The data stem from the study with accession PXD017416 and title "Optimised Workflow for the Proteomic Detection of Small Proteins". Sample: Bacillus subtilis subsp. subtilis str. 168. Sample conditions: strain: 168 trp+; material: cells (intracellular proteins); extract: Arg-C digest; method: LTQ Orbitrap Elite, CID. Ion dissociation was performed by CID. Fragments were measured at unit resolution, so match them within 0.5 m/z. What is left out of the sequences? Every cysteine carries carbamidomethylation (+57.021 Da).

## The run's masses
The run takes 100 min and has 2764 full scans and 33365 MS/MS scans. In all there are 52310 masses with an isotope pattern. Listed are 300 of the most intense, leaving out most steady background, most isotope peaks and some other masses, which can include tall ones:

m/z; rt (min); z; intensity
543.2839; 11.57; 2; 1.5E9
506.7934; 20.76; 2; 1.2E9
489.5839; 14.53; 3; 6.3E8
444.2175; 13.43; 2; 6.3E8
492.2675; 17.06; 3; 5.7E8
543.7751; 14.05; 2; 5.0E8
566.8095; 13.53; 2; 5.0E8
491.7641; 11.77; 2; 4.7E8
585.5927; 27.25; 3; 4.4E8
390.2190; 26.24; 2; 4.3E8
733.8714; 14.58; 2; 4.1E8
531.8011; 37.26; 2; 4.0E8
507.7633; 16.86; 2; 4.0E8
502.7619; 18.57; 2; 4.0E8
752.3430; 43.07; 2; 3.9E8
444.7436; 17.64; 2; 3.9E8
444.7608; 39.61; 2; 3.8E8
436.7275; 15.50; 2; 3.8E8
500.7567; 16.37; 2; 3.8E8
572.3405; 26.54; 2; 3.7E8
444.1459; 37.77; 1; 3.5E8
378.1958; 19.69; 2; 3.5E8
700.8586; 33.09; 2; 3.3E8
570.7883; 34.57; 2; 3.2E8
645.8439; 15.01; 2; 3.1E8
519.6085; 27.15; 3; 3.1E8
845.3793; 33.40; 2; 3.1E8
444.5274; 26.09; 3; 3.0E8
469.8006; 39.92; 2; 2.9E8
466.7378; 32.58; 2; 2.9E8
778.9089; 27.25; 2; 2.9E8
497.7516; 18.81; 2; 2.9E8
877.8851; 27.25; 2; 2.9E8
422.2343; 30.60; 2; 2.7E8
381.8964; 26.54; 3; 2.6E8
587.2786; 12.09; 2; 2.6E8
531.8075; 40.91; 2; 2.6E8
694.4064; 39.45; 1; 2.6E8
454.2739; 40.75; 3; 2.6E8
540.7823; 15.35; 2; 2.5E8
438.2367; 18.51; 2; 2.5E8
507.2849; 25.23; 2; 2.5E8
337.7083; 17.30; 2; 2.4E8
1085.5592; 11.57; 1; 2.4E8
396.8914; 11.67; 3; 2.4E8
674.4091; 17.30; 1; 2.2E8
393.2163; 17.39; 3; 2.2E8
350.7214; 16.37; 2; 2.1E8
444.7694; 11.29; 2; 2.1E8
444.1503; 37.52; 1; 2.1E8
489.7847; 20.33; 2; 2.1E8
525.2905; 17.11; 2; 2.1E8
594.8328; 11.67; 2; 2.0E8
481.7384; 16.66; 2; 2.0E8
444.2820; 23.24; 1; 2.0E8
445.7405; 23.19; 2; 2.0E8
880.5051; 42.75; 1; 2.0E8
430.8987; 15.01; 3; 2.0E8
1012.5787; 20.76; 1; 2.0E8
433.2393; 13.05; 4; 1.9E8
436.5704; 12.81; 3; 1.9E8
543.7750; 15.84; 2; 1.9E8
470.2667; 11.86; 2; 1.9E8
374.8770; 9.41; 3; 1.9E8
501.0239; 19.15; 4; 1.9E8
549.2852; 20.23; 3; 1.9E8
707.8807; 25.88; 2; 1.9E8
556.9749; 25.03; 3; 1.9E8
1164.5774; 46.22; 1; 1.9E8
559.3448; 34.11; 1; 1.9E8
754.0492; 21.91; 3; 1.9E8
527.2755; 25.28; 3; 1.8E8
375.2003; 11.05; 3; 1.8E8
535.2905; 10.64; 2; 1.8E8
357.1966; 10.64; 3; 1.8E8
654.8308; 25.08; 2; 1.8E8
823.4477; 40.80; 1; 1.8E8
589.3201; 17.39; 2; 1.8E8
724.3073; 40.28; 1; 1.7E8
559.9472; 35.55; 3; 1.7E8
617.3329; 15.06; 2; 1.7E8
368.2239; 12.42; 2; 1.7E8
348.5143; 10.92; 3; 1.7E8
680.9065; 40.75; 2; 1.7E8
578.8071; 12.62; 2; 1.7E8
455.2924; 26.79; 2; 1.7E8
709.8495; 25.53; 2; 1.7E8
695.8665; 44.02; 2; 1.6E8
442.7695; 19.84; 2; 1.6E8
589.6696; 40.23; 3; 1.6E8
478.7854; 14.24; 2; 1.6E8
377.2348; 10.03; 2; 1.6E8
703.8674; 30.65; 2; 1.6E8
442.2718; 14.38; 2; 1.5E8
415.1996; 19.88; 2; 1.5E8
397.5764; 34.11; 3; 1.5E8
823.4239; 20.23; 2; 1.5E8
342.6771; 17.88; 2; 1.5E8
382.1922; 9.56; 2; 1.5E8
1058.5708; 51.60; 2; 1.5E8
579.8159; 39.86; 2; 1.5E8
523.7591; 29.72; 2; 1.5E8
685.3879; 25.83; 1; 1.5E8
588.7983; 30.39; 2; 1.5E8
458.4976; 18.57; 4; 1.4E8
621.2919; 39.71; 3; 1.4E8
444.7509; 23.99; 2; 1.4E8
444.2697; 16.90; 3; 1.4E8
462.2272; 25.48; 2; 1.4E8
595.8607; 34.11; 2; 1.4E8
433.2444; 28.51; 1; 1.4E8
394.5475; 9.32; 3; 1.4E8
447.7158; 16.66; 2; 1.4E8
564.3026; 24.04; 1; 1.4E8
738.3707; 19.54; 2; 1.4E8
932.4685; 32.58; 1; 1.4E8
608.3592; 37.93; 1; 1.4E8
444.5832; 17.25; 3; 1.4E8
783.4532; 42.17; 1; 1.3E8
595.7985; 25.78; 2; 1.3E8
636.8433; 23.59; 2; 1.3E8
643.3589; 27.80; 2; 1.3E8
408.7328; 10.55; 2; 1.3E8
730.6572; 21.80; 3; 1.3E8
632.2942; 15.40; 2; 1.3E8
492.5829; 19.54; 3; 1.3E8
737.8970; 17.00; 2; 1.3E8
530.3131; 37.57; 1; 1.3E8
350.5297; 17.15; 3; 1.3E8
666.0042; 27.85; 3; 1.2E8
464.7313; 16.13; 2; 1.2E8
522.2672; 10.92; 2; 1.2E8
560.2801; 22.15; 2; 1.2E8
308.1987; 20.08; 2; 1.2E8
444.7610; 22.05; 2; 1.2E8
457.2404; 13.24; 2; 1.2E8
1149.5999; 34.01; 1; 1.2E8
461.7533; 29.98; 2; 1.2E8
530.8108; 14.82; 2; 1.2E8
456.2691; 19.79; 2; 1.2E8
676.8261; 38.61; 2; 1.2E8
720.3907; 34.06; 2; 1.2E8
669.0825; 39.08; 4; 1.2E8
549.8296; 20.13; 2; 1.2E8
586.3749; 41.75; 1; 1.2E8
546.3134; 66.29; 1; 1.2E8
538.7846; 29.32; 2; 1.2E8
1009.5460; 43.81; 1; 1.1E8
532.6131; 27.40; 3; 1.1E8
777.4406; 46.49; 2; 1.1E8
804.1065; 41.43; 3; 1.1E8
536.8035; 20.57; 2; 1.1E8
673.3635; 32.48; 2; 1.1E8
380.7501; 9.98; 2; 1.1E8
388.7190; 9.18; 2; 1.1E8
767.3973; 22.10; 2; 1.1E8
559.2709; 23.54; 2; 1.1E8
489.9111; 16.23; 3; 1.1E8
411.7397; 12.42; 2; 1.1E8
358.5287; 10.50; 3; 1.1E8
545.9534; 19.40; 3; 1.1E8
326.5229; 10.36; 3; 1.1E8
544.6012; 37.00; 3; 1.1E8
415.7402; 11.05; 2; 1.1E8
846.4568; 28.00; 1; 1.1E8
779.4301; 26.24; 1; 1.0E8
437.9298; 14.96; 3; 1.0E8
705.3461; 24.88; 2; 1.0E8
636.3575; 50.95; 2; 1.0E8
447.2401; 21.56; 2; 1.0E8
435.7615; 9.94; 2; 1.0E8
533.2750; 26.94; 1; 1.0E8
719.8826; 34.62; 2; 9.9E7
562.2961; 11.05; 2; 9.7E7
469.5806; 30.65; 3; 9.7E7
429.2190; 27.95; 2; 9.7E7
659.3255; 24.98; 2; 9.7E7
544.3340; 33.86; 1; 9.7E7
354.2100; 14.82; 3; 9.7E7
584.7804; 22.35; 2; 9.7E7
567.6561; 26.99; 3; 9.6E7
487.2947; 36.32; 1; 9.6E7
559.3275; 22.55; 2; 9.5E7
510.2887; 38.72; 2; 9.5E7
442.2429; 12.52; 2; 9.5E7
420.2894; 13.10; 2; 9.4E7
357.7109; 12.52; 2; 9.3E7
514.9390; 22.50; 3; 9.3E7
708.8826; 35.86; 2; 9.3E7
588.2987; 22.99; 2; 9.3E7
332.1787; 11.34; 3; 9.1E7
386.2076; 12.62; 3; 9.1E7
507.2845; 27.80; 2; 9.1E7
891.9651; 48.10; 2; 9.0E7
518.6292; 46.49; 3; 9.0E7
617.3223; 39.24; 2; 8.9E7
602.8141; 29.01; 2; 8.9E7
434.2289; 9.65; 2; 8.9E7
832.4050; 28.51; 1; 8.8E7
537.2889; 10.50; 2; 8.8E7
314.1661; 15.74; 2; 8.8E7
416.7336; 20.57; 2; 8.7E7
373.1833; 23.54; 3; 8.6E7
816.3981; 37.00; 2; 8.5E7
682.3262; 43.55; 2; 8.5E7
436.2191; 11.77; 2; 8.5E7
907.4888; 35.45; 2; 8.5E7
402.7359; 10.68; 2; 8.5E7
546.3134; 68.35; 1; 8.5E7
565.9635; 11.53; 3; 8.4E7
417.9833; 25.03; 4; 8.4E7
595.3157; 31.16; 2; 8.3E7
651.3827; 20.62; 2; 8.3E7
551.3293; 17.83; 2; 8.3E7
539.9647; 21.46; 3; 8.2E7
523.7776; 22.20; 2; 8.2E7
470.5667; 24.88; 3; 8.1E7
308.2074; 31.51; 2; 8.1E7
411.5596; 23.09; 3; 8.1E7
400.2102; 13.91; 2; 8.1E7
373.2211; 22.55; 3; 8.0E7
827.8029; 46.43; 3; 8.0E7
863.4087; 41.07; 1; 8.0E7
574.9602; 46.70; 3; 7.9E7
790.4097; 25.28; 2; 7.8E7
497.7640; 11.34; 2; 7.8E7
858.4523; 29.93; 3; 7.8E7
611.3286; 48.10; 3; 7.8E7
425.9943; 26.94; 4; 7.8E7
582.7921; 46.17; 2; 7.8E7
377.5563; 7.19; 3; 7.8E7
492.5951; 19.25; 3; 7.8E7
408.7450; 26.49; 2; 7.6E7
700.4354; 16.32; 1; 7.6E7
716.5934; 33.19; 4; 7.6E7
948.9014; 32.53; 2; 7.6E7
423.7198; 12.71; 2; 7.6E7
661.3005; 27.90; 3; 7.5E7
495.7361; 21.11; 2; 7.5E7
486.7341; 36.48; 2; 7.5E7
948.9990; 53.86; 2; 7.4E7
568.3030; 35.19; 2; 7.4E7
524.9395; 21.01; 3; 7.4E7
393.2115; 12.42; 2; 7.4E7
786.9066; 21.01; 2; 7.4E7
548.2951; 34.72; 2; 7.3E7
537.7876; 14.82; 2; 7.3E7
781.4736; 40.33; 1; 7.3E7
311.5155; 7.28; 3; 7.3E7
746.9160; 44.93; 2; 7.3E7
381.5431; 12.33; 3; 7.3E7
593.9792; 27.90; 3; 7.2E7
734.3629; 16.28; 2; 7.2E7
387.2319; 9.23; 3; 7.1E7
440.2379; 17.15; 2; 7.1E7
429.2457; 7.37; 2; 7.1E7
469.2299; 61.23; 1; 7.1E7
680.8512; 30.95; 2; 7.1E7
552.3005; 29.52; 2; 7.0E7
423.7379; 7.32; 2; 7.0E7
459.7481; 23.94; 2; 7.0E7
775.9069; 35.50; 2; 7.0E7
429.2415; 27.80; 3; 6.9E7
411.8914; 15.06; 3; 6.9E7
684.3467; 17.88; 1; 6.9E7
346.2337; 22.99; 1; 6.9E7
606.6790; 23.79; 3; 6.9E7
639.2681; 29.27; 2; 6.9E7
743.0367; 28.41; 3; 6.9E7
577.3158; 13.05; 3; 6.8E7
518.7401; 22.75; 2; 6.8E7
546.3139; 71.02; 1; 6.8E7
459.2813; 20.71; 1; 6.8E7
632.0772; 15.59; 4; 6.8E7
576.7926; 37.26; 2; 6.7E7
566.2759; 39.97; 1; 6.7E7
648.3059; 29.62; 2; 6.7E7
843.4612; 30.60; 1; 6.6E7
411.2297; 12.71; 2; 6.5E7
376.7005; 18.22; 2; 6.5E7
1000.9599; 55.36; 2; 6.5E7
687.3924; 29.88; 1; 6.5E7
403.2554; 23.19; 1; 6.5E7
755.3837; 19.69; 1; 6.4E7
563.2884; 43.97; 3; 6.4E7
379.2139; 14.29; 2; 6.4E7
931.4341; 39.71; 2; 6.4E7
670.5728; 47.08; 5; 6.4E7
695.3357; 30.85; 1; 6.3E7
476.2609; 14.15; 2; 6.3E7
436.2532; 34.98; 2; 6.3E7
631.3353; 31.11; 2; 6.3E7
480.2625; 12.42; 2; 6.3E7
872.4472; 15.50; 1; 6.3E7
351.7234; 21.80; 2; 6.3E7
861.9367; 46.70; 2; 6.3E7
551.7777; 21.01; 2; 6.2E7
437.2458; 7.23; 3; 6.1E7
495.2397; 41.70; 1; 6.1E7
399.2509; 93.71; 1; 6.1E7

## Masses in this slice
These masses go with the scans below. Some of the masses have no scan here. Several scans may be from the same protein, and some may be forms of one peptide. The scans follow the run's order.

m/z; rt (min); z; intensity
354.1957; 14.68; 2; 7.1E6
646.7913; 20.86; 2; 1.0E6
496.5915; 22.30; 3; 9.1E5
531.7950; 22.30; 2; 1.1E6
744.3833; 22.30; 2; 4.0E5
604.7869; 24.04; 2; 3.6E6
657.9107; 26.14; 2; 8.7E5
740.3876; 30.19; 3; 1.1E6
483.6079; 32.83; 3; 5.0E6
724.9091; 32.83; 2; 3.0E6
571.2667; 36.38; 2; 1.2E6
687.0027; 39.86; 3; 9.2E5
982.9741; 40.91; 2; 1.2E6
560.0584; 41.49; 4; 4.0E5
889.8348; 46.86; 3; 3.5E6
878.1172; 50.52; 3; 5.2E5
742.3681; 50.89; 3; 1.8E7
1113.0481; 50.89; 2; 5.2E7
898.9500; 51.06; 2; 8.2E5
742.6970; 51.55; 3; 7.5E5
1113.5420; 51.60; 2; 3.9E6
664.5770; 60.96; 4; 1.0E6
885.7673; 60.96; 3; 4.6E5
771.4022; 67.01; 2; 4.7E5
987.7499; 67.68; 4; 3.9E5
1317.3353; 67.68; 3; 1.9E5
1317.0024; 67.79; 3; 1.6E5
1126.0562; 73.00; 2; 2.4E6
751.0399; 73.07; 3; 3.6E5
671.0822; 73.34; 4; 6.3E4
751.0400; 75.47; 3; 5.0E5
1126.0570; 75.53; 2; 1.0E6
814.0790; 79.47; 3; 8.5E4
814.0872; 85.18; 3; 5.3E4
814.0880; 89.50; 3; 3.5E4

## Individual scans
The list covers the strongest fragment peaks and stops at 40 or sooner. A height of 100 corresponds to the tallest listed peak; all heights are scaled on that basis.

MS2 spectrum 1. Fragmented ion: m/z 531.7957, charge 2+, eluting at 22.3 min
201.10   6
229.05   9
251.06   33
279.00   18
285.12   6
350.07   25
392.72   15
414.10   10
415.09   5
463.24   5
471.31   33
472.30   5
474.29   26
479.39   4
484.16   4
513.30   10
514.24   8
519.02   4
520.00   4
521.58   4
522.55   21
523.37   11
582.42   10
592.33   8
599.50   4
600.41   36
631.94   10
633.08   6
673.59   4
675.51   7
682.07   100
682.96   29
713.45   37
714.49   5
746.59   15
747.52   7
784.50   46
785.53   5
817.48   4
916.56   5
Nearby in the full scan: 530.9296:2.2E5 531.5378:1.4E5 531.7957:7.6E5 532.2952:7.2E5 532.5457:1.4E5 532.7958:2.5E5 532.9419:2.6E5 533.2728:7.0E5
Fragment matches: y4 471.31; y5 600.41; y6 713.45; y7 784.50; y7²⁺ 392.72; y8²⁺ 474.29; b2 279.00; b3 350.07; b4 463.24; b5 592.33; b7 817.48; b8 916.56; y5-H2O 582.42; a2 251.06; parent-H2O²⁺ 522.55; y4 isotope 472.30; y6 isotope 714.49; y7 isotope 785.53
First choice: DYALEPKVK [99%]

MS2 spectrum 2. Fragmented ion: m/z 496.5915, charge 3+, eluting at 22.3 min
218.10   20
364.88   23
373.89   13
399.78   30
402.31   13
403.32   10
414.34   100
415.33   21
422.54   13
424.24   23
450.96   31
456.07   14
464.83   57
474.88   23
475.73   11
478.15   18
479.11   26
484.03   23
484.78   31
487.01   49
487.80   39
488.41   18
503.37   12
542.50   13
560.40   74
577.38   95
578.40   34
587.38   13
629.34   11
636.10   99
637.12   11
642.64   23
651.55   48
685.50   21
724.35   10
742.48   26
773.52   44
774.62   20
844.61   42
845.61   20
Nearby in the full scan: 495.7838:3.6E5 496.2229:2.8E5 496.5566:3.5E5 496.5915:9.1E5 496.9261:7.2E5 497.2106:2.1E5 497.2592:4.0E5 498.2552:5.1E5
Fragment matches: y4 503.37; y5 560.40; y6²⁺ 373.89; y7²⁺ 402.31; y10²⁺ 587.38; y11²⁺ 651.55; b6 685.50; b7 742.48; b8²⁺ 464.83
First choice: GEQKEIGWGSQIR [99%]

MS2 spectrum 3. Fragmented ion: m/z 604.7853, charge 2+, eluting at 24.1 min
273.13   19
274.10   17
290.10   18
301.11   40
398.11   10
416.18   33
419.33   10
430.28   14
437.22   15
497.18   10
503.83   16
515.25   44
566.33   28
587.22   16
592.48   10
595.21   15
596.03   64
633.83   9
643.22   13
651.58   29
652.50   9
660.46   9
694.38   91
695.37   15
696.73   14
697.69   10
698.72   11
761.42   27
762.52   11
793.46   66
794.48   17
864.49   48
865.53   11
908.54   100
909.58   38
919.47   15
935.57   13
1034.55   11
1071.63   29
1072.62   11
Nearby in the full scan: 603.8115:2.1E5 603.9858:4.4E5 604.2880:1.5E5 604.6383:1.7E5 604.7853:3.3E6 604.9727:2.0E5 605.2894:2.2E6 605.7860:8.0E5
Fragment matches: y2 290.10; y3 419.33; y5 660.46; y6 761.42; y7 908.54; y8 1071.63; b2 301.11; b7 919.47; b8 1034.55; b3-H2O 430.28; a2 or y2-NH3 273.13; parent-H2O²⁺ 596.03; y6 isotope 762.52; y7 isotope 909.58; y8 isotope 1072.62
First choice: HYFTLQEDR [99%]

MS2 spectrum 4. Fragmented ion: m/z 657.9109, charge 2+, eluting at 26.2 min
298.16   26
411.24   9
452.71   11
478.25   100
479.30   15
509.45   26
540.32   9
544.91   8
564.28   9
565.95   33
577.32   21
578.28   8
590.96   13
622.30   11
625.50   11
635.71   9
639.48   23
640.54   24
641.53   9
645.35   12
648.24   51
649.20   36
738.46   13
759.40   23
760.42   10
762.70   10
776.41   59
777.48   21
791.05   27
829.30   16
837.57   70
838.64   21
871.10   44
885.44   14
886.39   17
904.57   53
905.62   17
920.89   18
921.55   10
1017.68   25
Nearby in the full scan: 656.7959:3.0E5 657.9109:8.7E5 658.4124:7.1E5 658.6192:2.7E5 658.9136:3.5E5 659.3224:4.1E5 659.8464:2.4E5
Fragment matches: y4 478.25; y5 577.32; y6 648.24; y7 776.41; y8 904.57; y8²⁺ 452.71; y9 1017.68; y9²⁺ 509.45; y10²⁺ 565.95; y11²⁺ 622.30; b3 298.16; b4 411.24; b7 738.46; b8 837.57; y7-NH3 759.40; a6 639.48; y4 isotope 479.30; y5 isotope 578.28; y7-NH3 isotope 760.42; y7 isotope 777.48; b8 isotope 838.64; y8 isotope 905.62
First choice: ALIIKQAVPYAK [99%]

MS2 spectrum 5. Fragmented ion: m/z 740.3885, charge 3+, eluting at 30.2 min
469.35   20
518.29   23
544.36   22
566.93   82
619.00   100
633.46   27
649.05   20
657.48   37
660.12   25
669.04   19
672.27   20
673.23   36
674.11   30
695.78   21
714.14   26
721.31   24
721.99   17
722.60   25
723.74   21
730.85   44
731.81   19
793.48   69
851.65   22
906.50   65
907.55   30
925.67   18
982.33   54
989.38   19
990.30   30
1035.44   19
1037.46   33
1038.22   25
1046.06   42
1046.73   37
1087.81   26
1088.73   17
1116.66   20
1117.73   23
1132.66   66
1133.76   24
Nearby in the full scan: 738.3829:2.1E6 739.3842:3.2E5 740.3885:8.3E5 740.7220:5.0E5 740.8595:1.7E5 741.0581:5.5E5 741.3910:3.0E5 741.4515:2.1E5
Fragment matches: y5 633.46; y6 793.48; y7 906.50; y9 1132.66; y9²⁺ 566.93; y15²⁺ 925.67; y16²⁺ 982.33; y17²⁺ 1046.06; b4 469.35; b9 1087.81; b9²⁺ 544.36; b11²⁺ 657.48; b12²⁺ 714.14; b14²⁺ 851.65; y4 or y8²⁺ 518.29; y7 isotope 907.55; b9 isotope 1088.73; y9 isotope 1133.76
First choice: KQLVKQFTNPELCDITER [99%]

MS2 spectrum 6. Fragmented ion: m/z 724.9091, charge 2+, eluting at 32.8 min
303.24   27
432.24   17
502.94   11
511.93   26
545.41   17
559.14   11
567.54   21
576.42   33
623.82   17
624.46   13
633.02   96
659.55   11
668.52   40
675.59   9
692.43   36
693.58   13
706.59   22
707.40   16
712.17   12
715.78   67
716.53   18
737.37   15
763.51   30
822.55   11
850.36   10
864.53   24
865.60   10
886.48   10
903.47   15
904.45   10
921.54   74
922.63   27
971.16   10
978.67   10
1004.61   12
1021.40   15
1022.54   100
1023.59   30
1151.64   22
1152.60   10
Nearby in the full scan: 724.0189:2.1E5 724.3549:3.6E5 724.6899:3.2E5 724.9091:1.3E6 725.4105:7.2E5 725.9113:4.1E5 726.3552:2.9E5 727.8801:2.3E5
Fragment matches: y2 303.24; y3 432.24; y4 545.41; y5 692.43; y6 763.51; y7 864.53; y8 921.54; y9 1022.54; y9²⁺ 511.93; y10 1151.64; y10²⁺ 576.42; y11²⁺ 633.02; y12²⁺ 668.52; y9-H2O 1004.61; y9-H2O²⁺ 502.94; y12-H2O²⁺ 659.55; b9-H2O 886.48; parent-H2O²⁺ 715.78; y5 isotope 693.58; y7 isotope 865.60; y8 isotope 922.63; y9 isotope 1023.59; y10 isotope 1152.60
First choice: LALETGTAFIEKR [99%]

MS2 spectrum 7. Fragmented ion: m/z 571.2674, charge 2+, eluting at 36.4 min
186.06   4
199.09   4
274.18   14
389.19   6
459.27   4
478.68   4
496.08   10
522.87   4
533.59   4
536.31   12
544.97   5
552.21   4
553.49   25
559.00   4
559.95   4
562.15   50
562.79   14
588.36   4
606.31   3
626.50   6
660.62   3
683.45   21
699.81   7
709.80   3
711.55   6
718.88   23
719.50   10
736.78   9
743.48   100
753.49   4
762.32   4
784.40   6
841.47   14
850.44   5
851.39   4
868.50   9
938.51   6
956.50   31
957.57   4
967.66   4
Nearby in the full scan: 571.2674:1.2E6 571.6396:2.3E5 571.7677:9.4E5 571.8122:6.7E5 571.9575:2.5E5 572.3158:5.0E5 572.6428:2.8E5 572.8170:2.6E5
Fragment matches: y2 274.18; y3 389.19; y4 536.31; y5 683.45; y6 784.40; y7 841.47; y8 956.50; b2 186.06; b5 459.27; b6 606.31; b7 753.49; b8 868.50; b9 967.66; y8-H2O 938.51; b6-H2O 588.36; b8-H2O 850.44; parent-H2O²⁺ 562.15; y8 isotope 957.57
First choice: GQDGTFFDVR [99%]

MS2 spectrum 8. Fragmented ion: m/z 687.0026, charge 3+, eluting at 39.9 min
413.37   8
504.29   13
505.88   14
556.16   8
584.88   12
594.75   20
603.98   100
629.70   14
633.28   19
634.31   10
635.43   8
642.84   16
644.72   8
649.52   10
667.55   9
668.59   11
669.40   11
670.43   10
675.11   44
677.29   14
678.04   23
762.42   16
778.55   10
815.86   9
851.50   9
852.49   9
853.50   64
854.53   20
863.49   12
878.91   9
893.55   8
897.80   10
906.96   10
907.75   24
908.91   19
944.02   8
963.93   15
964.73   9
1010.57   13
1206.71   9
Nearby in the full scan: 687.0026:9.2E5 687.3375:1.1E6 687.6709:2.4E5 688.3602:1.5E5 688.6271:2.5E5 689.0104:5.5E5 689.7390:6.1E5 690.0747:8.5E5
Fragment matches: y4 504.29; y5 633.28; y6 762.42; y7 863.49; y8 1010.57; y10 1206.71; y10²⁺ 603.98; b8 853.50; b14²⁺ 778.55; b16²⁺ 893.55; b12²⁺ or y17³⁺ 649.52; y5 isotope 634.31; b8 isotope 854.53
First choice: LEAMTHGIPVFTEEETVR [90%]

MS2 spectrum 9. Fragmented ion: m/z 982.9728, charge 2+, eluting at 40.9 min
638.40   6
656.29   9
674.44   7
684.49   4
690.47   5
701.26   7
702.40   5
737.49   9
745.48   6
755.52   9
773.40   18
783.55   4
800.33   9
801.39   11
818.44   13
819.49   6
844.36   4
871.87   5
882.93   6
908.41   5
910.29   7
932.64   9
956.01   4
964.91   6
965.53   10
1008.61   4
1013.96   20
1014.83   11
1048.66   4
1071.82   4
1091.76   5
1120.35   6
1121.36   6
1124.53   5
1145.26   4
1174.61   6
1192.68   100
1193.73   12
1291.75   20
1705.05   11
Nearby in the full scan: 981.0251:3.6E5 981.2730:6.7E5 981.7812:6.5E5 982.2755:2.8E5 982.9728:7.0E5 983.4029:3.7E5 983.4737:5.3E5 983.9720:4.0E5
Fragment matches: y6 690.47; y7 819.49; y10 1192.68; y11 1291.75; y15²⁺ 882.93; b6 674.44; b7 773.40; b15 1705.05; y7-H2O 801.39; y10-H2O 1174.61; b6-H2O 656.29; b7-H2O 755.52; a7 745.48; y8-NH3 or b9-H2O 965.53; y10 isotope 1193.73
First choice: VTTEGWVPIYEKDSVNQ [99%]

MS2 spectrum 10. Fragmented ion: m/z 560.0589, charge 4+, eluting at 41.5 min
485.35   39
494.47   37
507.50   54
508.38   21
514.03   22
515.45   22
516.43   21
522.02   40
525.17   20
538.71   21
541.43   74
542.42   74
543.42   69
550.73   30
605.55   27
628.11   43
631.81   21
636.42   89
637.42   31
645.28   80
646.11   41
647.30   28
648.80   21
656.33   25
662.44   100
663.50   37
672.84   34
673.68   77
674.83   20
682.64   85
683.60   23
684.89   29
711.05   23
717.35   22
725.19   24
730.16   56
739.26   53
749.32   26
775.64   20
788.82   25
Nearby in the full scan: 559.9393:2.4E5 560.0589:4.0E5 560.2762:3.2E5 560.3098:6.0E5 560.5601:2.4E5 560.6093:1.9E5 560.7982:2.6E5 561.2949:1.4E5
Fragment matches: none made
First choice: no peptide assigned

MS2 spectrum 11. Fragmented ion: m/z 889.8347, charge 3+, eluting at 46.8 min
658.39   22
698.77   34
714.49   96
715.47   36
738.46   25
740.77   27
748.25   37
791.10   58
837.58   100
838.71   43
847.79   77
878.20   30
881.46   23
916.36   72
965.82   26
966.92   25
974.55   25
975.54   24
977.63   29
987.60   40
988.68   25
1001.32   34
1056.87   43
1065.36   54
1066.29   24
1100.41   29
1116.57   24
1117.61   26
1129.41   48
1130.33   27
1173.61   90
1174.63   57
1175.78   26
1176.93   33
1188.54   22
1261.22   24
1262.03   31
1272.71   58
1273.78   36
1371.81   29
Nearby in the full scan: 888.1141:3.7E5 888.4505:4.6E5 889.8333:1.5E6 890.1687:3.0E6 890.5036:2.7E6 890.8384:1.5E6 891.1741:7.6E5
Against scan 4, the neutral mass is about 1352.68 Da heavier. The peaks in common include scan 4's b7 and b8. Moved by the same mass, divided by the ion's charge: scan 4's y8²⁺ to 1129.41 (y20²⁺ here).
Fragment matches: y6 714.49; y8 987.60; y9 1116.57; y10 1173.61; y11 1272.71; y12 1371.81; y16²⁺ 916.36; y17²⁺ 965.82; y18²⁺ 1001.32; y19²⁺ 1065.36; y20²⁺ 1129.41; y21³⁺ 791.10; b7 738.46; b8 837.58; b13²⁺ 698.77; b14²⁺ 748.25; b18²⁺ 977.63; y6 isotope 715.47; b8 isotope 838.71; y8 isotope 988.68; y10 isotope 1174.63; y11 isotope 1273.78
First choice: ALIIKQAVPYAKVVGESWPLTIDR [90%]

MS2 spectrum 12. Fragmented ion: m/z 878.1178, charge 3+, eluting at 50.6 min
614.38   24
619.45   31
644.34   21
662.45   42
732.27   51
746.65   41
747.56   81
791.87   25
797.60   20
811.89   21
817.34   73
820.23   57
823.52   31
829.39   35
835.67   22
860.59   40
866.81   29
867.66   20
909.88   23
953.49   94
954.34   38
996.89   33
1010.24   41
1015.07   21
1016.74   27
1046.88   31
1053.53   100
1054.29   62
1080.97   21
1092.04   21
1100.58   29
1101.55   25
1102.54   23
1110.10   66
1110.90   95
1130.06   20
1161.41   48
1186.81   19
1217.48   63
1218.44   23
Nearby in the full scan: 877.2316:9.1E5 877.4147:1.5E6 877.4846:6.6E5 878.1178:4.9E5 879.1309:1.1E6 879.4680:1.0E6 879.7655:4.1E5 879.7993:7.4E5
Fragment matches: y15²⁺ 909.88; y16²⁺ 953.49; y17²⁺ 1010.24; y18²⁺ 1053.53; y19²⁺ 1110.10; y21²⁺ 1217.48; y21³⁺ 811.89; b10 1016.74; b20²⁺ 1092.04; b22³⁺ 820.23; b6 or b12²⁺ 614.38
First choice: AQDVISLSDSNPKLDELLEN[Deamidated]FKR [60%]; else AQDVISLSDSN[Deamidated]PKLDELLENFKR [20%]

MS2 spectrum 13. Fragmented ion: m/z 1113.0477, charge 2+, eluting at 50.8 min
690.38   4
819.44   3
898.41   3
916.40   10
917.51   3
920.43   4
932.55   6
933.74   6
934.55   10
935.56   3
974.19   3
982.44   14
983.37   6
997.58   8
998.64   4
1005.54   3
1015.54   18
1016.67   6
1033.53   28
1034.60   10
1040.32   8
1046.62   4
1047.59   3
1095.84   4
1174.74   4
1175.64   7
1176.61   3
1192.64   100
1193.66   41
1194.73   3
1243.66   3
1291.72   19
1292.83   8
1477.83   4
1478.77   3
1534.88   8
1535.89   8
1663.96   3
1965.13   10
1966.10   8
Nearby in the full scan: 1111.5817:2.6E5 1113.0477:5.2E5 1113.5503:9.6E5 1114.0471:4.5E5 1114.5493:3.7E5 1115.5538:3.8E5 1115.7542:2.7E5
Against scan 9, the neutral mass is about 260.15 Da heavier. The peaks in common include that scan's y6, y7, y10 and y11. Shifted by that mass: scan 9's b6 to 934.55 (b8 here), b7 to 1033.53 (b9 here).
Fragment matches: y6 690.38; y7 819.44; y8 982.44; y10 1192.64; y11 1291.72; y12 1477.83; y13 1534.88; b8 934.55; b9 1033.53; b11 1243.66; b13 1535.89; y10-H2O 1174.74; y10-NH3 1175.64; b8-H2O 916.40; b9-H2O 1015.54; a9 1005.54; b17 or y17 1965.13; b8 isotope 935.56; y8 isotope 983.37; b9-H2O isotope 1016.67; b9 isotope 1034.60; y10-NH3 isotope 1176.61; y10 isotope 1193.66; y11 isotope 1292.83; y12 isotope 1478.77
First choice: IFVTTEGWVPIYEKDSVNQ [99%]

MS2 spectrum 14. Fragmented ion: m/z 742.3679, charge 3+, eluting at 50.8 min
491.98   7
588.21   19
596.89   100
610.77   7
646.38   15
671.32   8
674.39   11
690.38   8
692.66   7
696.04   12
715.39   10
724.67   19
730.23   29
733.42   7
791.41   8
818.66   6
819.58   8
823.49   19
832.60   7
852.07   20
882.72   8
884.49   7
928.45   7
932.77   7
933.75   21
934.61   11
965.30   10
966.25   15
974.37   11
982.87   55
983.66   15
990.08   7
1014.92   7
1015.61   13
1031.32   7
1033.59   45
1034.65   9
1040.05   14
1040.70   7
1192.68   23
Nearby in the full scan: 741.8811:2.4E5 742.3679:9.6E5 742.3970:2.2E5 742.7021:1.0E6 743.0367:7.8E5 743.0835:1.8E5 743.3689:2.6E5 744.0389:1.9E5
The same neutral mass as scan 13, at another charge and at about the same time. Recurring here: scan 13's b9, y6, y7 and y10.
Fragment matches: y6 690.38; y7 819.58; y8²⁺ 491.98; y10 1192.68; y10²⁺ 596.89; y11²⁺ 646.38; b9 1033.59; b18²⁺ 1040.05; b9-H2O 1015.61; b18-H2O²⁺ 1031.32; b14-H2O²⁺ or y14-H2O²⁺ 823.49; y16²⁺ or b16²⁺ 933.75; b17-H2O²⁺ or y17-H2O²⁺ 974.37; b9 isotope 1034.65
First choice: IFVTTEGWVPIYEKDSVNQ [99%]

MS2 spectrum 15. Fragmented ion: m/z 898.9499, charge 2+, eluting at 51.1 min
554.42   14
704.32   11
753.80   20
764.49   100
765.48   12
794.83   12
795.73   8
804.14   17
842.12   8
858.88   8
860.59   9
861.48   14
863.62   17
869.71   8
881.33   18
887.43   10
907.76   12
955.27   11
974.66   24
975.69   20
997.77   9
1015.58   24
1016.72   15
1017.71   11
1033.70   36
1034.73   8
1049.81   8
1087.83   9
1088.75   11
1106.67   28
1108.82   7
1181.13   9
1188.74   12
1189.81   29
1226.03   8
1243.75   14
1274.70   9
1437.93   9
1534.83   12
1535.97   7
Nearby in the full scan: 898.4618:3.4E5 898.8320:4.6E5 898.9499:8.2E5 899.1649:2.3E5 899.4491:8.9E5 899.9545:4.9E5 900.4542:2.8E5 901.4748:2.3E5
Compared with scan 13, this peptide measures about 428.20 Da lighter. Recurring here: that scan's b9 and b11. Shifted by that mass: that scan's y8 to 554.42 (y4 here), y10 to 764.49 (y6 here), y11 to 863.62 (y7 here), y13 to 1106.67 (y9 here).
Fragment matches: y4 554.42; y6 764.49; y7 863.62; y9 1106.67; y12 1437.93; b9 1033.70; b11 1243.75; b9-H2O 1015.58; y6 isotope 765.48; b9-H2O isotope 1016.72; b9 isotope 1034.73
First choice: IFVTTEGWVPIYEKD [99%]

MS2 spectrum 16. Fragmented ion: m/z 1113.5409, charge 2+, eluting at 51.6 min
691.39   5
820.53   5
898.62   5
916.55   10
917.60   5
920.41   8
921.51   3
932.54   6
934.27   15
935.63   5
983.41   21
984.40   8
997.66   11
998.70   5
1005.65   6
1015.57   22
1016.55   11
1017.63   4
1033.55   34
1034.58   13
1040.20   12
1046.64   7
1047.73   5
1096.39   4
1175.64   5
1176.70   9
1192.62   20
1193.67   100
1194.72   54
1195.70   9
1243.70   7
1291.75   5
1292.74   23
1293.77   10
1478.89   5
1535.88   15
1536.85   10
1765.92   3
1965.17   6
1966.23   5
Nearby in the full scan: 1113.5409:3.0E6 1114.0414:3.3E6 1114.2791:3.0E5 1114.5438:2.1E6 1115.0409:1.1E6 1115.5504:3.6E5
Against scan 15, the neutral mass is about 429.18 Da heavier. Recurring here: that scan's b9 and b11. Moved by the same mass: scan 15's y4 to 983.41 (y8 here), y6 to 1193.67 (y10 here), y7 to 1292.74 (y11 here).
Fragment matches: y7 820.53; y8 983.41; y10 1193.67; y11 1292.74; y12 1478.89; y15 1765.92; b9 1033.55; b11 1243.70; b17 1965.17; b18²⁺ 1040.20; y10-H2O 1175.64; y10-NH3 1176.70; b8-H2O 916.55; b9-H2O 1015.57; a9 1005.65; y16²⁺ or b8 934.27; y13 or b13 1535.88; b8-H2O isotope 917.60; y8 isotope 984.40; b9-H2O isotope 1016.55; b9 isotope 1034.58; y10 isotope 1194.72; y11 isotope 1293.77
First choice: IFVTTEGWVPIYEKDSVNQ[Deamidated] [55%]; else IFVTTEGWVPIYEKDSVN[Deamidated]Q [40%]

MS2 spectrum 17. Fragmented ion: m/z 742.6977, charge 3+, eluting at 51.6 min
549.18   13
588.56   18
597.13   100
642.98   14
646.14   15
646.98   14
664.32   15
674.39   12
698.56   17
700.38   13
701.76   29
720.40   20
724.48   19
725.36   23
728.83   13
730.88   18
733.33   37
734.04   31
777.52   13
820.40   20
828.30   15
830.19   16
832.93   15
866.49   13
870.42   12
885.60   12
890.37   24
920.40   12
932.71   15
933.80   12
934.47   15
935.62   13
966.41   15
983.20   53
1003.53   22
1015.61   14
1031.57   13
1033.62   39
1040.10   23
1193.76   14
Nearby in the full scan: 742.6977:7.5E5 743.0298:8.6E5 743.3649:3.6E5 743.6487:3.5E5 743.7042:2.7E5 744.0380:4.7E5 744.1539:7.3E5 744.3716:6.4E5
Against scan 14, this peptide measures about 0.99 Da heavier. Shared peaks include scan 14's b9, b18²⁺ and y10²⁺.
Fragment matches: y7 820.40; y9²⁺ 549.18; y10 1193.76; y10²⁺ 597.13; b8 934.47; b9 1033.62; b15²⁺ 890.37; b18²⁺ 1040.10; y8-NH3 966.41; y14²⁺ or b14²⁺ 832.93; b17²⁺ or y8 983.20
First choice: IFVTTEGWVPIYEKDSVNQ[Deamidated] [65%]; else IFVTTEGWVPIYEKDSVN[Deamidated]Q [30%]

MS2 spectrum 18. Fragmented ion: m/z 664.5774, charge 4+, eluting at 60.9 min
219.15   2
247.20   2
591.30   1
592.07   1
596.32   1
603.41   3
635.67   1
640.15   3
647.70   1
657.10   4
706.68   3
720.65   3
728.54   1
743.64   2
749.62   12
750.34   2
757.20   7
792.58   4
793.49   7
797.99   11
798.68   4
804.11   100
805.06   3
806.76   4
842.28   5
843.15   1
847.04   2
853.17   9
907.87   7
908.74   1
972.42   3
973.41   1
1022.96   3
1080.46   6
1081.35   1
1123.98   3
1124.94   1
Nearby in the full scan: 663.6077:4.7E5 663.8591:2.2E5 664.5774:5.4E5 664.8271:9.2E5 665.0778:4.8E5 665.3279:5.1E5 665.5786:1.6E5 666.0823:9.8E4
Fragment matches: y11²⁺ 657.10; y12²⁺ 706.68; y13²⁺ 757.20; y14²⁺ 806.76; y20³⁺ 749.62; y22³⁺ 853.17; b2 247.20; b14-H2O²⁺ 793.49; a2 219.15; y21³⁺ or b21³⁺ 804.11
First choice: VFYSDTEMAVTVMEDLSHLKIAR [99%]

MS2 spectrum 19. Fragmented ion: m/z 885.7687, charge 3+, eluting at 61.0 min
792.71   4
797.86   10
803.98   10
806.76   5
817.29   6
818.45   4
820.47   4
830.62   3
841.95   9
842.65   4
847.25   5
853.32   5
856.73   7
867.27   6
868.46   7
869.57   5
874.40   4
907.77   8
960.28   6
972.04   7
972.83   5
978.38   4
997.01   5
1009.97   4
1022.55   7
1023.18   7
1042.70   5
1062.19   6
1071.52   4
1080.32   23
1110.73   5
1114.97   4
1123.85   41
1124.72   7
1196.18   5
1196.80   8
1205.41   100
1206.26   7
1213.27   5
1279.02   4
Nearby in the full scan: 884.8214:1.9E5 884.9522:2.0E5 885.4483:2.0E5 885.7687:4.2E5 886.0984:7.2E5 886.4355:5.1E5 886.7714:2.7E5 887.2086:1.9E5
Fragment matches: y15²⁺ 841.95; y17²⁺ 972.04; y18²⁺ 1022.55; y19²⁺ 1080.32; y20²⁺ 1123.85; y21³⁺ 803.98; b21-H2O²⁺ or y21-NH3²⁺ 1196.80; y21²⁺ or b21²⁺ 1205.41
First choice: VFYSDTEMAVTVMEDLSHLKIAR [90%]

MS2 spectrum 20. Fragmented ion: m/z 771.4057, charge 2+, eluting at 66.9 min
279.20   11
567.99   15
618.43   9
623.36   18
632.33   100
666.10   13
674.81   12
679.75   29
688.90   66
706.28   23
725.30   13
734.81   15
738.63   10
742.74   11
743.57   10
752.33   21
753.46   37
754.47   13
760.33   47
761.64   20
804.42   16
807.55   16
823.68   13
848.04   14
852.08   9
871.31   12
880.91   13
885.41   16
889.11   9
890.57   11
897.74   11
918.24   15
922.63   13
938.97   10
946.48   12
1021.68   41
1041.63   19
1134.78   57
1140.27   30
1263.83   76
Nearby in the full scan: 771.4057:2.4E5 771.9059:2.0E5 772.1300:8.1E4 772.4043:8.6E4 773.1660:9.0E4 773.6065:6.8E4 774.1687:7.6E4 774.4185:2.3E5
Fragment matches: y2 279.20; b7 807.55; b8 922.63; b9 1021.68; b10 1134.78; b10²⁺ 567.99; b11 1263.83; b11²⁺ 632.33; b12²⁺ 688.90
First choice: SEFKTITDVIELF [99%]

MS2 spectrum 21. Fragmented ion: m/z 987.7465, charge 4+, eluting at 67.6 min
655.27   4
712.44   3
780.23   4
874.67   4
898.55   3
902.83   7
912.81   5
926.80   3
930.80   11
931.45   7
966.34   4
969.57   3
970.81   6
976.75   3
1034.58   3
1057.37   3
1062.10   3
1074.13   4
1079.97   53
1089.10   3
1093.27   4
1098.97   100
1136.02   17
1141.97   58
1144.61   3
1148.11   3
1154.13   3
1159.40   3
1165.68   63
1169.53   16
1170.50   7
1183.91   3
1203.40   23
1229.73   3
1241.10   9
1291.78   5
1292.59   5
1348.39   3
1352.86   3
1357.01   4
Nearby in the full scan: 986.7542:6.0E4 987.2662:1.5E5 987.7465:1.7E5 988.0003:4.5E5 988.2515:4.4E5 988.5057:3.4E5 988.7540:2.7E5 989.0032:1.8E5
Fragment matches: y18²⁺ 976.75; y24²⁺ 1292.59; y30³⁺ 1079.97; y31³⁺ 1098.97; y32³⁺ 1141.97; y33³⁺ 1165.68; y34³⁺ 1203.40; b6 655.27; b7 712.44; b10-H2O 1034.58; y32-H2O³⁺ or y32-NH3³⁺ 1136.02; b24²⁺ or y35³⁺ 1241.10
First choice: VEILAEGPENALQSFVEAVKNGSPFSKVTDISVTESR [90%]

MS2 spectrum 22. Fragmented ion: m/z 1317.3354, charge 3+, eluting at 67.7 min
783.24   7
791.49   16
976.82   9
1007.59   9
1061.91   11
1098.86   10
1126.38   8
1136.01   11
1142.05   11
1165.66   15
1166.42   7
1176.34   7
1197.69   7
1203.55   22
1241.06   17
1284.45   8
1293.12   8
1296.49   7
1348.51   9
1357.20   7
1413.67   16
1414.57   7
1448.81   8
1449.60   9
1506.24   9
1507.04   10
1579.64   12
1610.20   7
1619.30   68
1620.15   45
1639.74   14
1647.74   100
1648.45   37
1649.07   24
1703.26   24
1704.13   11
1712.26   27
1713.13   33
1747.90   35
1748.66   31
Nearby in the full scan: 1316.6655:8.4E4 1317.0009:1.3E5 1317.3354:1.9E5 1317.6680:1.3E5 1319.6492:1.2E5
Fragment matches: y7 791.49; y9 1007.59; y14²⁺ 783.24; y18²⁺ 976.82; y20²⁺ 1061.91; y21²⁺ 1126.38; y22²⁺ 1176.34; y24²⁺ 1293.12; y25²⁺ 1357.20; y27²⁺ 1449.60; y28²⁺ 1506.24; y30²⁺ 1619.30; y31²⁺ 1647.74; y32²⁺ 1712.26; y32³⁺ 1142.05; y33²⁺ 1747.90; y33³⁺ 1165.66; y34³⁺ 1203.55; b30²⁺ 1579.64; y30-H2O²⁺ 1610.20
First choice: VEILAEGPENALQSFVEAVKN[Deamidated]GSPFSKVTDISVTESR via the M+1 peak [90%]

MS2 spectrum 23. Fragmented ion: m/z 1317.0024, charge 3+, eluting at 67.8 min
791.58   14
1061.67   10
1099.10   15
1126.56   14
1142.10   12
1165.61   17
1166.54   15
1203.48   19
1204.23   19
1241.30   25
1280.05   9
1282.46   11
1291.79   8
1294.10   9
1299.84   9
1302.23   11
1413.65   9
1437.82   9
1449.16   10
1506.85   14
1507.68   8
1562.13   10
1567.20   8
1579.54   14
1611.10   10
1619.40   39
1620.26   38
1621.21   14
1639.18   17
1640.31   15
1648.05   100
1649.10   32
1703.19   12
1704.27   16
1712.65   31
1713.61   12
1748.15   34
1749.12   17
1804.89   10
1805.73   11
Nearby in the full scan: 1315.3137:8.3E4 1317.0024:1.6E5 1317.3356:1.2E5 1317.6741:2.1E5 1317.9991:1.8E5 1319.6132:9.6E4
Compared with scan 21, this peptide measures about 1.03 Da heavier. Recurring here: that scan's y31³⁺, y32³⁺, y33³⁺ and y34³⁺.
Fragment matches: y21²⁺ 1126.56; y27²⁺ 1449.16; y30²⁺ 1619.40; y31²⁺ 1648.05; y31³⁺ 1099.10; y32²⁺ 1712.65; y32³⁺ 1142.10; y33²⁺ 1748.15; y33³⁺ 1165.61; y34²⁺ 1804.89; y34³⁺ 1203.48; y7 or b8-H2O 791.58; b24²⁺ or y35³⁺ 1241.30
First choice: VEILAEGPENALQSFVEAVKN[Deamidated]GSPFSKVTDISVTESR [55%]; else VEILAEGPENALQ[Deamidated]SFVEAVKNGSPFSKVTDISVTESR [5%]

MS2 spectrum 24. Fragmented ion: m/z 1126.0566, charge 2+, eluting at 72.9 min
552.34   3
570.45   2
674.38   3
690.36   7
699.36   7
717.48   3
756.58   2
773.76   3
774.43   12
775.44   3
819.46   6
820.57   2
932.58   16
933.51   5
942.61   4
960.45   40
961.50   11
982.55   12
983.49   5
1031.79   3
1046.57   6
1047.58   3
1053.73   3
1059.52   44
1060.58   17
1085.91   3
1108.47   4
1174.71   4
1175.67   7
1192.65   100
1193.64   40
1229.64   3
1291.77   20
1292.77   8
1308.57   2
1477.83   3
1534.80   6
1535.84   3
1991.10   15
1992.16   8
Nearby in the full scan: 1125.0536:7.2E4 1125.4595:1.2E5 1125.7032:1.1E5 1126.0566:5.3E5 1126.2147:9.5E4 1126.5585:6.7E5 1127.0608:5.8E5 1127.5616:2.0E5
Against scan 14, the neutral mass is about 26.02 Da heavier. The peaks in common include scan 14's y6, y7 and y10. Moved by the same mass: that scan's b9 to 1059.52.
Fragment matches: y6 690.36; y7 819.46; y8 982.55; y10 1192.65; y11 1291.77; y12 1477.83; y13 1534.80; b6 717.48; b7 774.43; b8 960.45; b9 1059.52; b17 1991.10; y10-H2O 1174.71; y10-NH3 1175.67; b5-H2O 570.45; b6-H2O 699.36; b7-H2O 756.58; b8-H2O 942.61; a8 932.58; b7 isotope 775.44; y7 isotope 820.57; b8 isotope 961.50; y8 isotope 983.49; b9 isotope 1060.58; y10 isotope 1193.64; y11 isotope 1292.77; y13 isotope 1535.84; b17 isotope 1992.16
First choice: [Delta:H(2)C(2)]-IFVTTEGWVPIYEKDSVNQ [90%]

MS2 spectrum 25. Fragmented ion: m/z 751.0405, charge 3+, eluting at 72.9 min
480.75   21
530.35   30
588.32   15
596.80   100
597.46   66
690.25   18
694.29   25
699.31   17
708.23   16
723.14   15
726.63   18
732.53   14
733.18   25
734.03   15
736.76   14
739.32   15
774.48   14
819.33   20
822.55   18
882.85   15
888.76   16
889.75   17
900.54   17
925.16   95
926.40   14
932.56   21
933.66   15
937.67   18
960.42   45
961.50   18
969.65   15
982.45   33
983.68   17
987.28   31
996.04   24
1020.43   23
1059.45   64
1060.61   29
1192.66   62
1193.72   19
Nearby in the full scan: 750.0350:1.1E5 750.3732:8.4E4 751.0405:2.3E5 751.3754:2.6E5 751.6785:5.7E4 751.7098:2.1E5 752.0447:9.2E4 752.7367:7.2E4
The same neutral mass as scan 24, at another charge and at about the same time. Recurring here: that scan's b7, b8, b9, y6, y7, y8 and y10.
Fragment matches: y6 690.25; y7 819.33; y8 982.45; y10 1192.66; y10²⁺ 596.80; y12²⁺ 739.32; y15²⁺ 882.85; b5 588.32; b7 774.48; b8 960.42; b9 1059.45; b9²⁺ 530.35; b17²⁺ 996.04; b6-H2O 699.31; b8 isotope 961.50; b9 isotope 1060.61; y10 isotope 1193.72
First choice: [Delta:H(2)C(2)]-IFVTTEGWVPIYEKDSVNQ [85%]

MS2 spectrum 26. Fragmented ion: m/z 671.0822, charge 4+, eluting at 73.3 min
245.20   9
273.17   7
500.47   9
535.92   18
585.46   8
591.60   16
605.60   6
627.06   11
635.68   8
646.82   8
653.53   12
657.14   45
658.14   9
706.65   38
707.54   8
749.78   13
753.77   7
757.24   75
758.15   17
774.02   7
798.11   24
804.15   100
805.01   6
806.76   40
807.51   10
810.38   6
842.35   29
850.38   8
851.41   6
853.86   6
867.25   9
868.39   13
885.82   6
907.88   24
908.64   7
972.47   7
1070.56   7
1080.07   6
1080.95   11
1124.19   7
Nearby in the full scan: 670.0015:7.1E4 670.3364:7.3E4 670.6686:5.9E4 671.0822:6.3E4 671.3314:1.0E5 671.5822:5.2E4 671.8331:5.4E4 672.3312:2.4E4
Compared with scan 19, the neutral mass is about 26.02 Da heavier. The peaks in common include scan 19's y15²⁺, y19²⁺ and y21³⁺.
Fragment matches: y10²⁺ 591.60; y11²⁺ 657.14; y12²⁺ 706.65; y13²⁺ 757.24; y14²⁺ 806.76; y15²⁺ 842.35; y16²⁺ 907.88; y16³⁺ 605.60; y19²⁺ 1080.07; y20³⁺ 749.78; y21³⁺ 804.15; b2 273.17; b7 868.39; b8²⁺ 500.47; b9 1070.56; b9²⁺ 535.92; b10²⁺ 585.46; b11²⁺ 635.68; b7-H2O 850.38; b11-H2O²⁺ 627.06; a2 245.20
First choice: [Delta:H(2)C(2)]-VFYSDTEMAVTVMEDLSHLKIAR [75%]

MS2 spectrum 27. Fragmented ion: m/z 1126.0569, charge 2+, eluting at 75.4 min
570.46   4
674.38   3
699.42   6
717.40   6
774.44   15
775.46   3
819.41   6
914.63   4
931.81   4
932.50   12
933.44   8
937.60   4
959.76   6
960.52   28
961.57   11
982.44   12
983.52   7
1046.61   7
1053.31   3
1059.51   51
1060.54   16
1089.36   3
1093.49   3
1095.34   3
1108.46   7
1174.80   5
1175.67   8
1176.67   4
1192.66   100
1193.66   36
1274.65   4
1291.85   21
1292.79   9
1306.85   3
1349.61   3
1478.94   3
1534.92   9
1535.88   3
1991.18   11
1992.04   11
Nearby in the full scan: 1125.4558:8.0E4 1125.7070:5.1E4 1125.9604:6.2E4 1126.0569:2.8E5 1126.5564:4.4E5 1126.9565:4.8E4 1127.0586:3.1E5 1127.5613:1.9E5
The same neutral mass as scan 25, at another charge, but 2 min later. Shared peaks include scan 25's b7, b8, b9, y7, y8 and y10.
Fragment matches: y7 819.41; y8 982.44; y10 1192.66; y11 1291.85; y13 1534.92; b6 717.40; b7 774.44; b8 960.52; b9 1059.51; b17 1991.18; y10-NH3 1175.67; y11-NH3 1274.65; b5-H2O 570.46; b6-H2O 699.42; a8 932.50; b7 isotope 775.46; b8 isotope 961.57; y8 isotope 983.52; b9 isotope 1060.54; y10-NH3 isotope 1176.67; y10 isotope 1193.66; y11 isotope 1292.79; y13 isotope 1535.88; b17 isotope 1992.04
First choice: [Delta:H(2)C(2)]-IFVTTEGWVPIYEKDSVNQ [90%]

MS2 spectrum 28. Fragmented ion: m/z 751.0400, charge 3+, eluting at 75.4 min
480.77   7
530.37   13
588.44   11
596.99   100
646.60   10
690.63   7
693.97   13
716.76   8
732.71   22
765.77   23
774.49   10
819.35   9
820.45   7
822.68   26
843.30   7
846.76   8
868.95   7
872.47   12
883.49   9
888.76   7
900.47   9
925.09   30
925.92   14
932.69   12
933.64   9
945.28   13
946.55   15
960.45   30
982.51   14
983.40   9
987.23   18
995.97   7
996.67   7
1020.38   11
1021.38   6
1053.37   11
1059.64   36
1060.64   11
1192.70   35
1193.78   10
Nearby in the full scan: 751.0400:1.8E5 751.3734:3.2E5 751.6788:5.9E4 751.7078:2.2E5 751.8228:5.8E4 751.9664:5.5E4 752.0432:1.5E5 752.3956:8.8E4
The same neutral mass as scan 24, in a different charge state, but 3 min later. The peaks in common include scan 24's b7, b8, b9, y7, y8 and y10.
Fragment matches: y7 819.35; y8 982.51; y10 1192.70; y10²⁺ 596.99; y11²⁺ 646.60; b5 588.44; b7 774.49; b8 960.45; b8²⁺ 480.77; b9 1059.64; b9²⁺ 530.37; b16²⁺ 946.55; b17²⁺ 995.97; b18²⁺ 1053.37; b17-H2O²⁺ 987.23; y8 isotope 983.40; b9 isotope 1060.64; y10 isotope 1193.78
First choice: [Delta:H(2)C(2)]-IFVTTEGWVPIYEKDSVNQ [80%]

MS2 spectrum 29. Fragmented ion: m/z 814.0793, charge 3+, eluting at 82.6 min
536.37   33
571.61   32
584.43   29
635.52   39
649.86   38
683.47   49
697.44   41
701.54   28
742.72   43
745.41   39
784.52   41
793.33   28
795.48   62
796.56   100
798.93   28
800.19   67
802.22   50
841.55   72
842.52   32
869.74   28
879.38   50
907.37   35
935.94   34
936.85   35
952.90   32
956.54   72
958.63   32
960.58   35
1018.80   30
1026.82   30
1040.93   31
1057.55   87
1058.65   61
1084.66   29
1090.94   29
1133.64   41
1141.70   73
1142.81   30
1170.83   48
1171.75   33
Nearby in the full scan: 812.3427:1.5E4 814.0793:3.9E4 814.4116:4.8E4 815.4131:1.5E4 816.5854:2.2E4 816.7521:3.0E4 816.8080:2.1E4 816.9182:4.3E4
Compared with scan 7, the neutral mass is about 1298.70 Da heavier. The peaks in common include scan 7's y4, y5, y6, y7 and y8.
Fragment matches: y4 536.37; y5 683.47; y6 784.52; y7 841.55; y8 956.54; y9 1084.66; y10 1141.70; y20²⁺ 1090.94; b9 958.63; b11 1170.83; b19²⁺ 1026.82; b21²⁺ 1133.64; y7 isotope 842.52; y10 isotope 1142.81; b11 isotope 1171.75
First choice: FIVSGHGIFVIQ[Deamidated]GQDGTFFDVR [55%]; else FIVSGHGIFVIQGQ[Deamidated]DGTFFDVR [25%]; else FIVSGHGIFVIQGQDGTFFDVR via the M+1 peak [10%]

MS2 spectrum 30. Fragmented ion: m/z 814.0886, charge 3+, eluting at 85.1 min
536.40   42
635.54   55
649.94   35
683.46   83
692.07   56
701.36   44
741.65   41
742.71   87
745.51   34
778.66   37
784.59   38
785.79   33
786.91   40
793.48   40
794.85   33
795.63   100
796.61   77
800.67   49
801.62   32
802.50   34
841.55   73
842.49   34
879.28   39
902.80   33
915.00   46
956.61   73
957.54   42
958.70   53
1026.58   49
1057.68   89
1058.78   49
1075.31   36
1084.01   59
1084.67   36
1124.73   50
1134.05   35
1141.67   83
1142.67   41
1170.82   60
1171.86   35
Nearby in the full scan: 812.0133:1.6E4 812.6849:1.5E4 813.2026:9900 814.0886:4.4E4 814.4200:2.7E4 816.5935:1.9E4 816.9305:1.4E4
Fragment matches: y4 536.40; y5 683.46; y6 784.59; y7 841.55; y8 956.61; y9 1084.67; y10 1141.67; y11²⁺ 635.54; y12²⁺ 692.07; y13²⁺ 741.65; b9 958.70; b10 1057.68; b11 1170.82; b12²⁺ 649.94; b14²⁺ 742.71; b17²⁺ 879.28; y7 isotope 842.49; y8 isotope 957.54; b10 isotope 1058.78; y10 isotope 1142.67; b11 isotope 1171.86
First choice: FIVSGHGIFVIQGQDGTFFDVR via the M+1 peak [40%]; else FIVSGHGIFVIQ[Deamidated]GKDGTFFDVR [15%]; else FIVSGHGIFVIQGKDGTFFDVR via the M+1 peak [10%]

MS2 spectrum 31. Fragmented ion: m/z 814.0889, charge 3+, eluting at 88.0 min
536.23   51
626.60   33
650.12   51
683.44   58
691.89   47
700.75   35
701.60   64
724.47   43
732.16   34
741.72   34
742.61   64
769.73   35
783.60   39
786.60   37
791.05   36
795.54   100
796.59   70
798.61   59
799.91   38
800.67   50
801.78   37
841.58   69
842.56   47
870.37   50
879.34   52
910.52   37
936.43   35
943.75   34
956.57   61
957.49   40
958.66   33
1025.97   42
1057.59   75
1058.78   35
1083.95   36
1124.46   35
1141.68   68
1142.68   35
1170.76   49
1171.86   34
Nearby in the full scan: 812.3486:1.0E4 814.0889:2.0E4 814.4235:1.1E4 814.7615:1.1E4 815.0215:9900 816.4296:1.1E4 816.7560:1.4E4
Fragment matches: y4 536.23; y5 683.44; y7 841.58; y8 956.57; y10 1141.68; y12²⁺ 691.89; y13²⁺ 741.72; b10 1057.59; b11 1170.76; b12²⁺ 650.12; b14²⁺ 742.61; b15²⁺ 799.91; b17²⁺ 879.34; b19²⁺ 1025.97; b20²⁺ 1083.95; y7 isotope 842.56; y8 isotope 957.49; b10 isotope 1058.78; y10 isotope 1142.68; b11 isotope 1171.86
First choice: FIVSGHGIFVIQGQDGTFFDVR via the M+1 peak [55%]; else FIVSGHGIFVIQGKDGTFFDVR via the M+1 peak [30%]

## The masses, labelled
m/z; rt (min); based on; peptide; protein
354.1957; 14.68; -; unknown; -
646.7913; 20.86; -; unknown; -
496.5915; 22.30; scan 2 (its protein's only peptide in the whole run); GEQKEIGWGSQIR; prfB (rests on one peptide)
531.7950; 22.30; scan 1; DYALEPKVK; mtnK
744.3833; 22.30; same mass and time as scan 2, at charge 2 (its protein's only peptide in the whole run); GEQKEIGWGSQIR; prfB (rests on one peptide)
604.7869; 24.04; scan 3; HYFTLQEDR; mtnD
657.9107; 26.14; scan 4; ALIIKQAVPYAK; mtnK
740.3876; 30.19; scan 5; KQLVKQFTNPELCDITER; mtnK
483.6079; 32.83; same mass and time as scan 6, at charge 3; LALETGTAFIEKR; mtnK
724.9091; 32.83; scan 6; LALETGTAFIEKR; mtnK
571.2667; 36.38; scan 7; GQDGTFFDVR; mtnD
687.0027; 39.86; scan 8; LEAMTHGIPVFTEEETVR; carB
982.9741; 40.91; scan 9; VTTEGWVPIYEKDSVNQ; mtnD
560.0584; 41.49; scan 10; unknown; -
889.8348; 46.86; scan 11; ALIIKQAVPYAKVVGESWPLTIDR; mtnK
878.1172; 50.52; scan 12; AQDVISLSDSNPKLDELLEN[Deamidated]FKR (uncertain); mtnD, if the peptide is right
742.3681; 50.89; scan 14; IFVTTEGWVPIYEKDSVNQ; mtnD
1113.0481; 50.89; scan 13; IFVTTEGWVPIYEKDSVNQ; mtnD
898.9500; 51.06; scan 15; IFVTTEGWVPIYEKD; mtnD
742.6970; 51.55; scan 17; IFVTTEGWVPIYEKDSVNQ[Deamidated] (site uncertain); mtnD
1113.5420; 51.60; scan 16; IFVTTEGWVPIYEKDSVNQ[Deamidated] (site uncertain); mtnD
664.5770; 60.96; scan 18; VFYSDTEMAVTVMEDLSHLKIAR; mtnK
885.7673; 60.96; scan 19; VFYSDTEMAVTVMEDLSHLKIAR; mtnK
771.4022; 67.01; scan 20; SEFKTITDVIELF; mtnK
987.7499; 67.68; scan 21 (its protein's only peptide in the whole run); VEILAEGPENALQSFVEAVKNGSPFSKVTDISVTESR; acyP (rests on one peptide)
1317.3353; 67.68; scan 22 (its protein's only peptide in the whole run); VEILAEGPENALQSFVEAVKN[Deamidated]GSPFSKVTDISVTESR via the M+1 peak; acyP (rests on one peptide)
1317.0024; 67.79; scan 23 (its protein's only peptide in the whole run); VEILAEGPENALQSFVEAVKN[Deamidated]GSPFSKVTDISVTESR (uncertain); acyP, if the peptide is right (rests on one peptide)
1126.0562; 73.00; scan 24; [Delta:H(2)C(2)]-IFVTTEGWVPIYEKDSVNQ; mtnD
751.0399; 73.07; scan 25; [Delta:H(2)C(2)]-IFVTTEGWVPIYEKDSVNQ; mtnD
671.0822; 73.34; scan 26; [Delta:H(2)C(2)]-VFYSDTEMAVTVMEDLSHLKIAR (uncertain); mtnK, if the peptide is right
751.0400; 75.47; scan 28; [Delta:H(2)C(2)]-IFVTTEGWVPIYEKDSVNQ (uncertain); mtnD, if the peptide is right
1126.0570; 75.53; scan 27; [Delta:H(2)C(2)]-IFVTTEGWVPIYEKDSVNQ; mtnD
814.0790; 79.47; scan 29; FIVSGHGIFVIQ[Deamidated]GQDGTFFDVR (modification uncertain); mtnD
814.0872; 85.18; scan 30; FIVSGHGIFVIQGQDGTFFDVR via the M+1 peak (only a guess); mtnD, if the peptide is right
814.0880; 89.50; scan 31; FIVSGHGIFVIQGQDGTFFDVR via the M+1 peak (uncertain); mtnD, if the peptide is right

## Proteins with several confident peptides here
- Scans 1, 4, 5, 6, 11, 18, 19 and 20: 7 peptides of Methylthioribose kinase (mtnK, O31663). These scans cover residues 57-80, 102-124, 153-179 and 366-391 of its 397 residues. Scan 26 may belong here too.
- Scans 3, 7, 9, 13, 14, 15, 16, 17, 24, 25, 27 and 29: 6 peptides of Acireductone dioxygenase (mtnD, O31669). These scans cover residues 109-130, 145-153 and 160-178 of its 178 residues. Scans 12, 28, 30 and 31 may belong here too.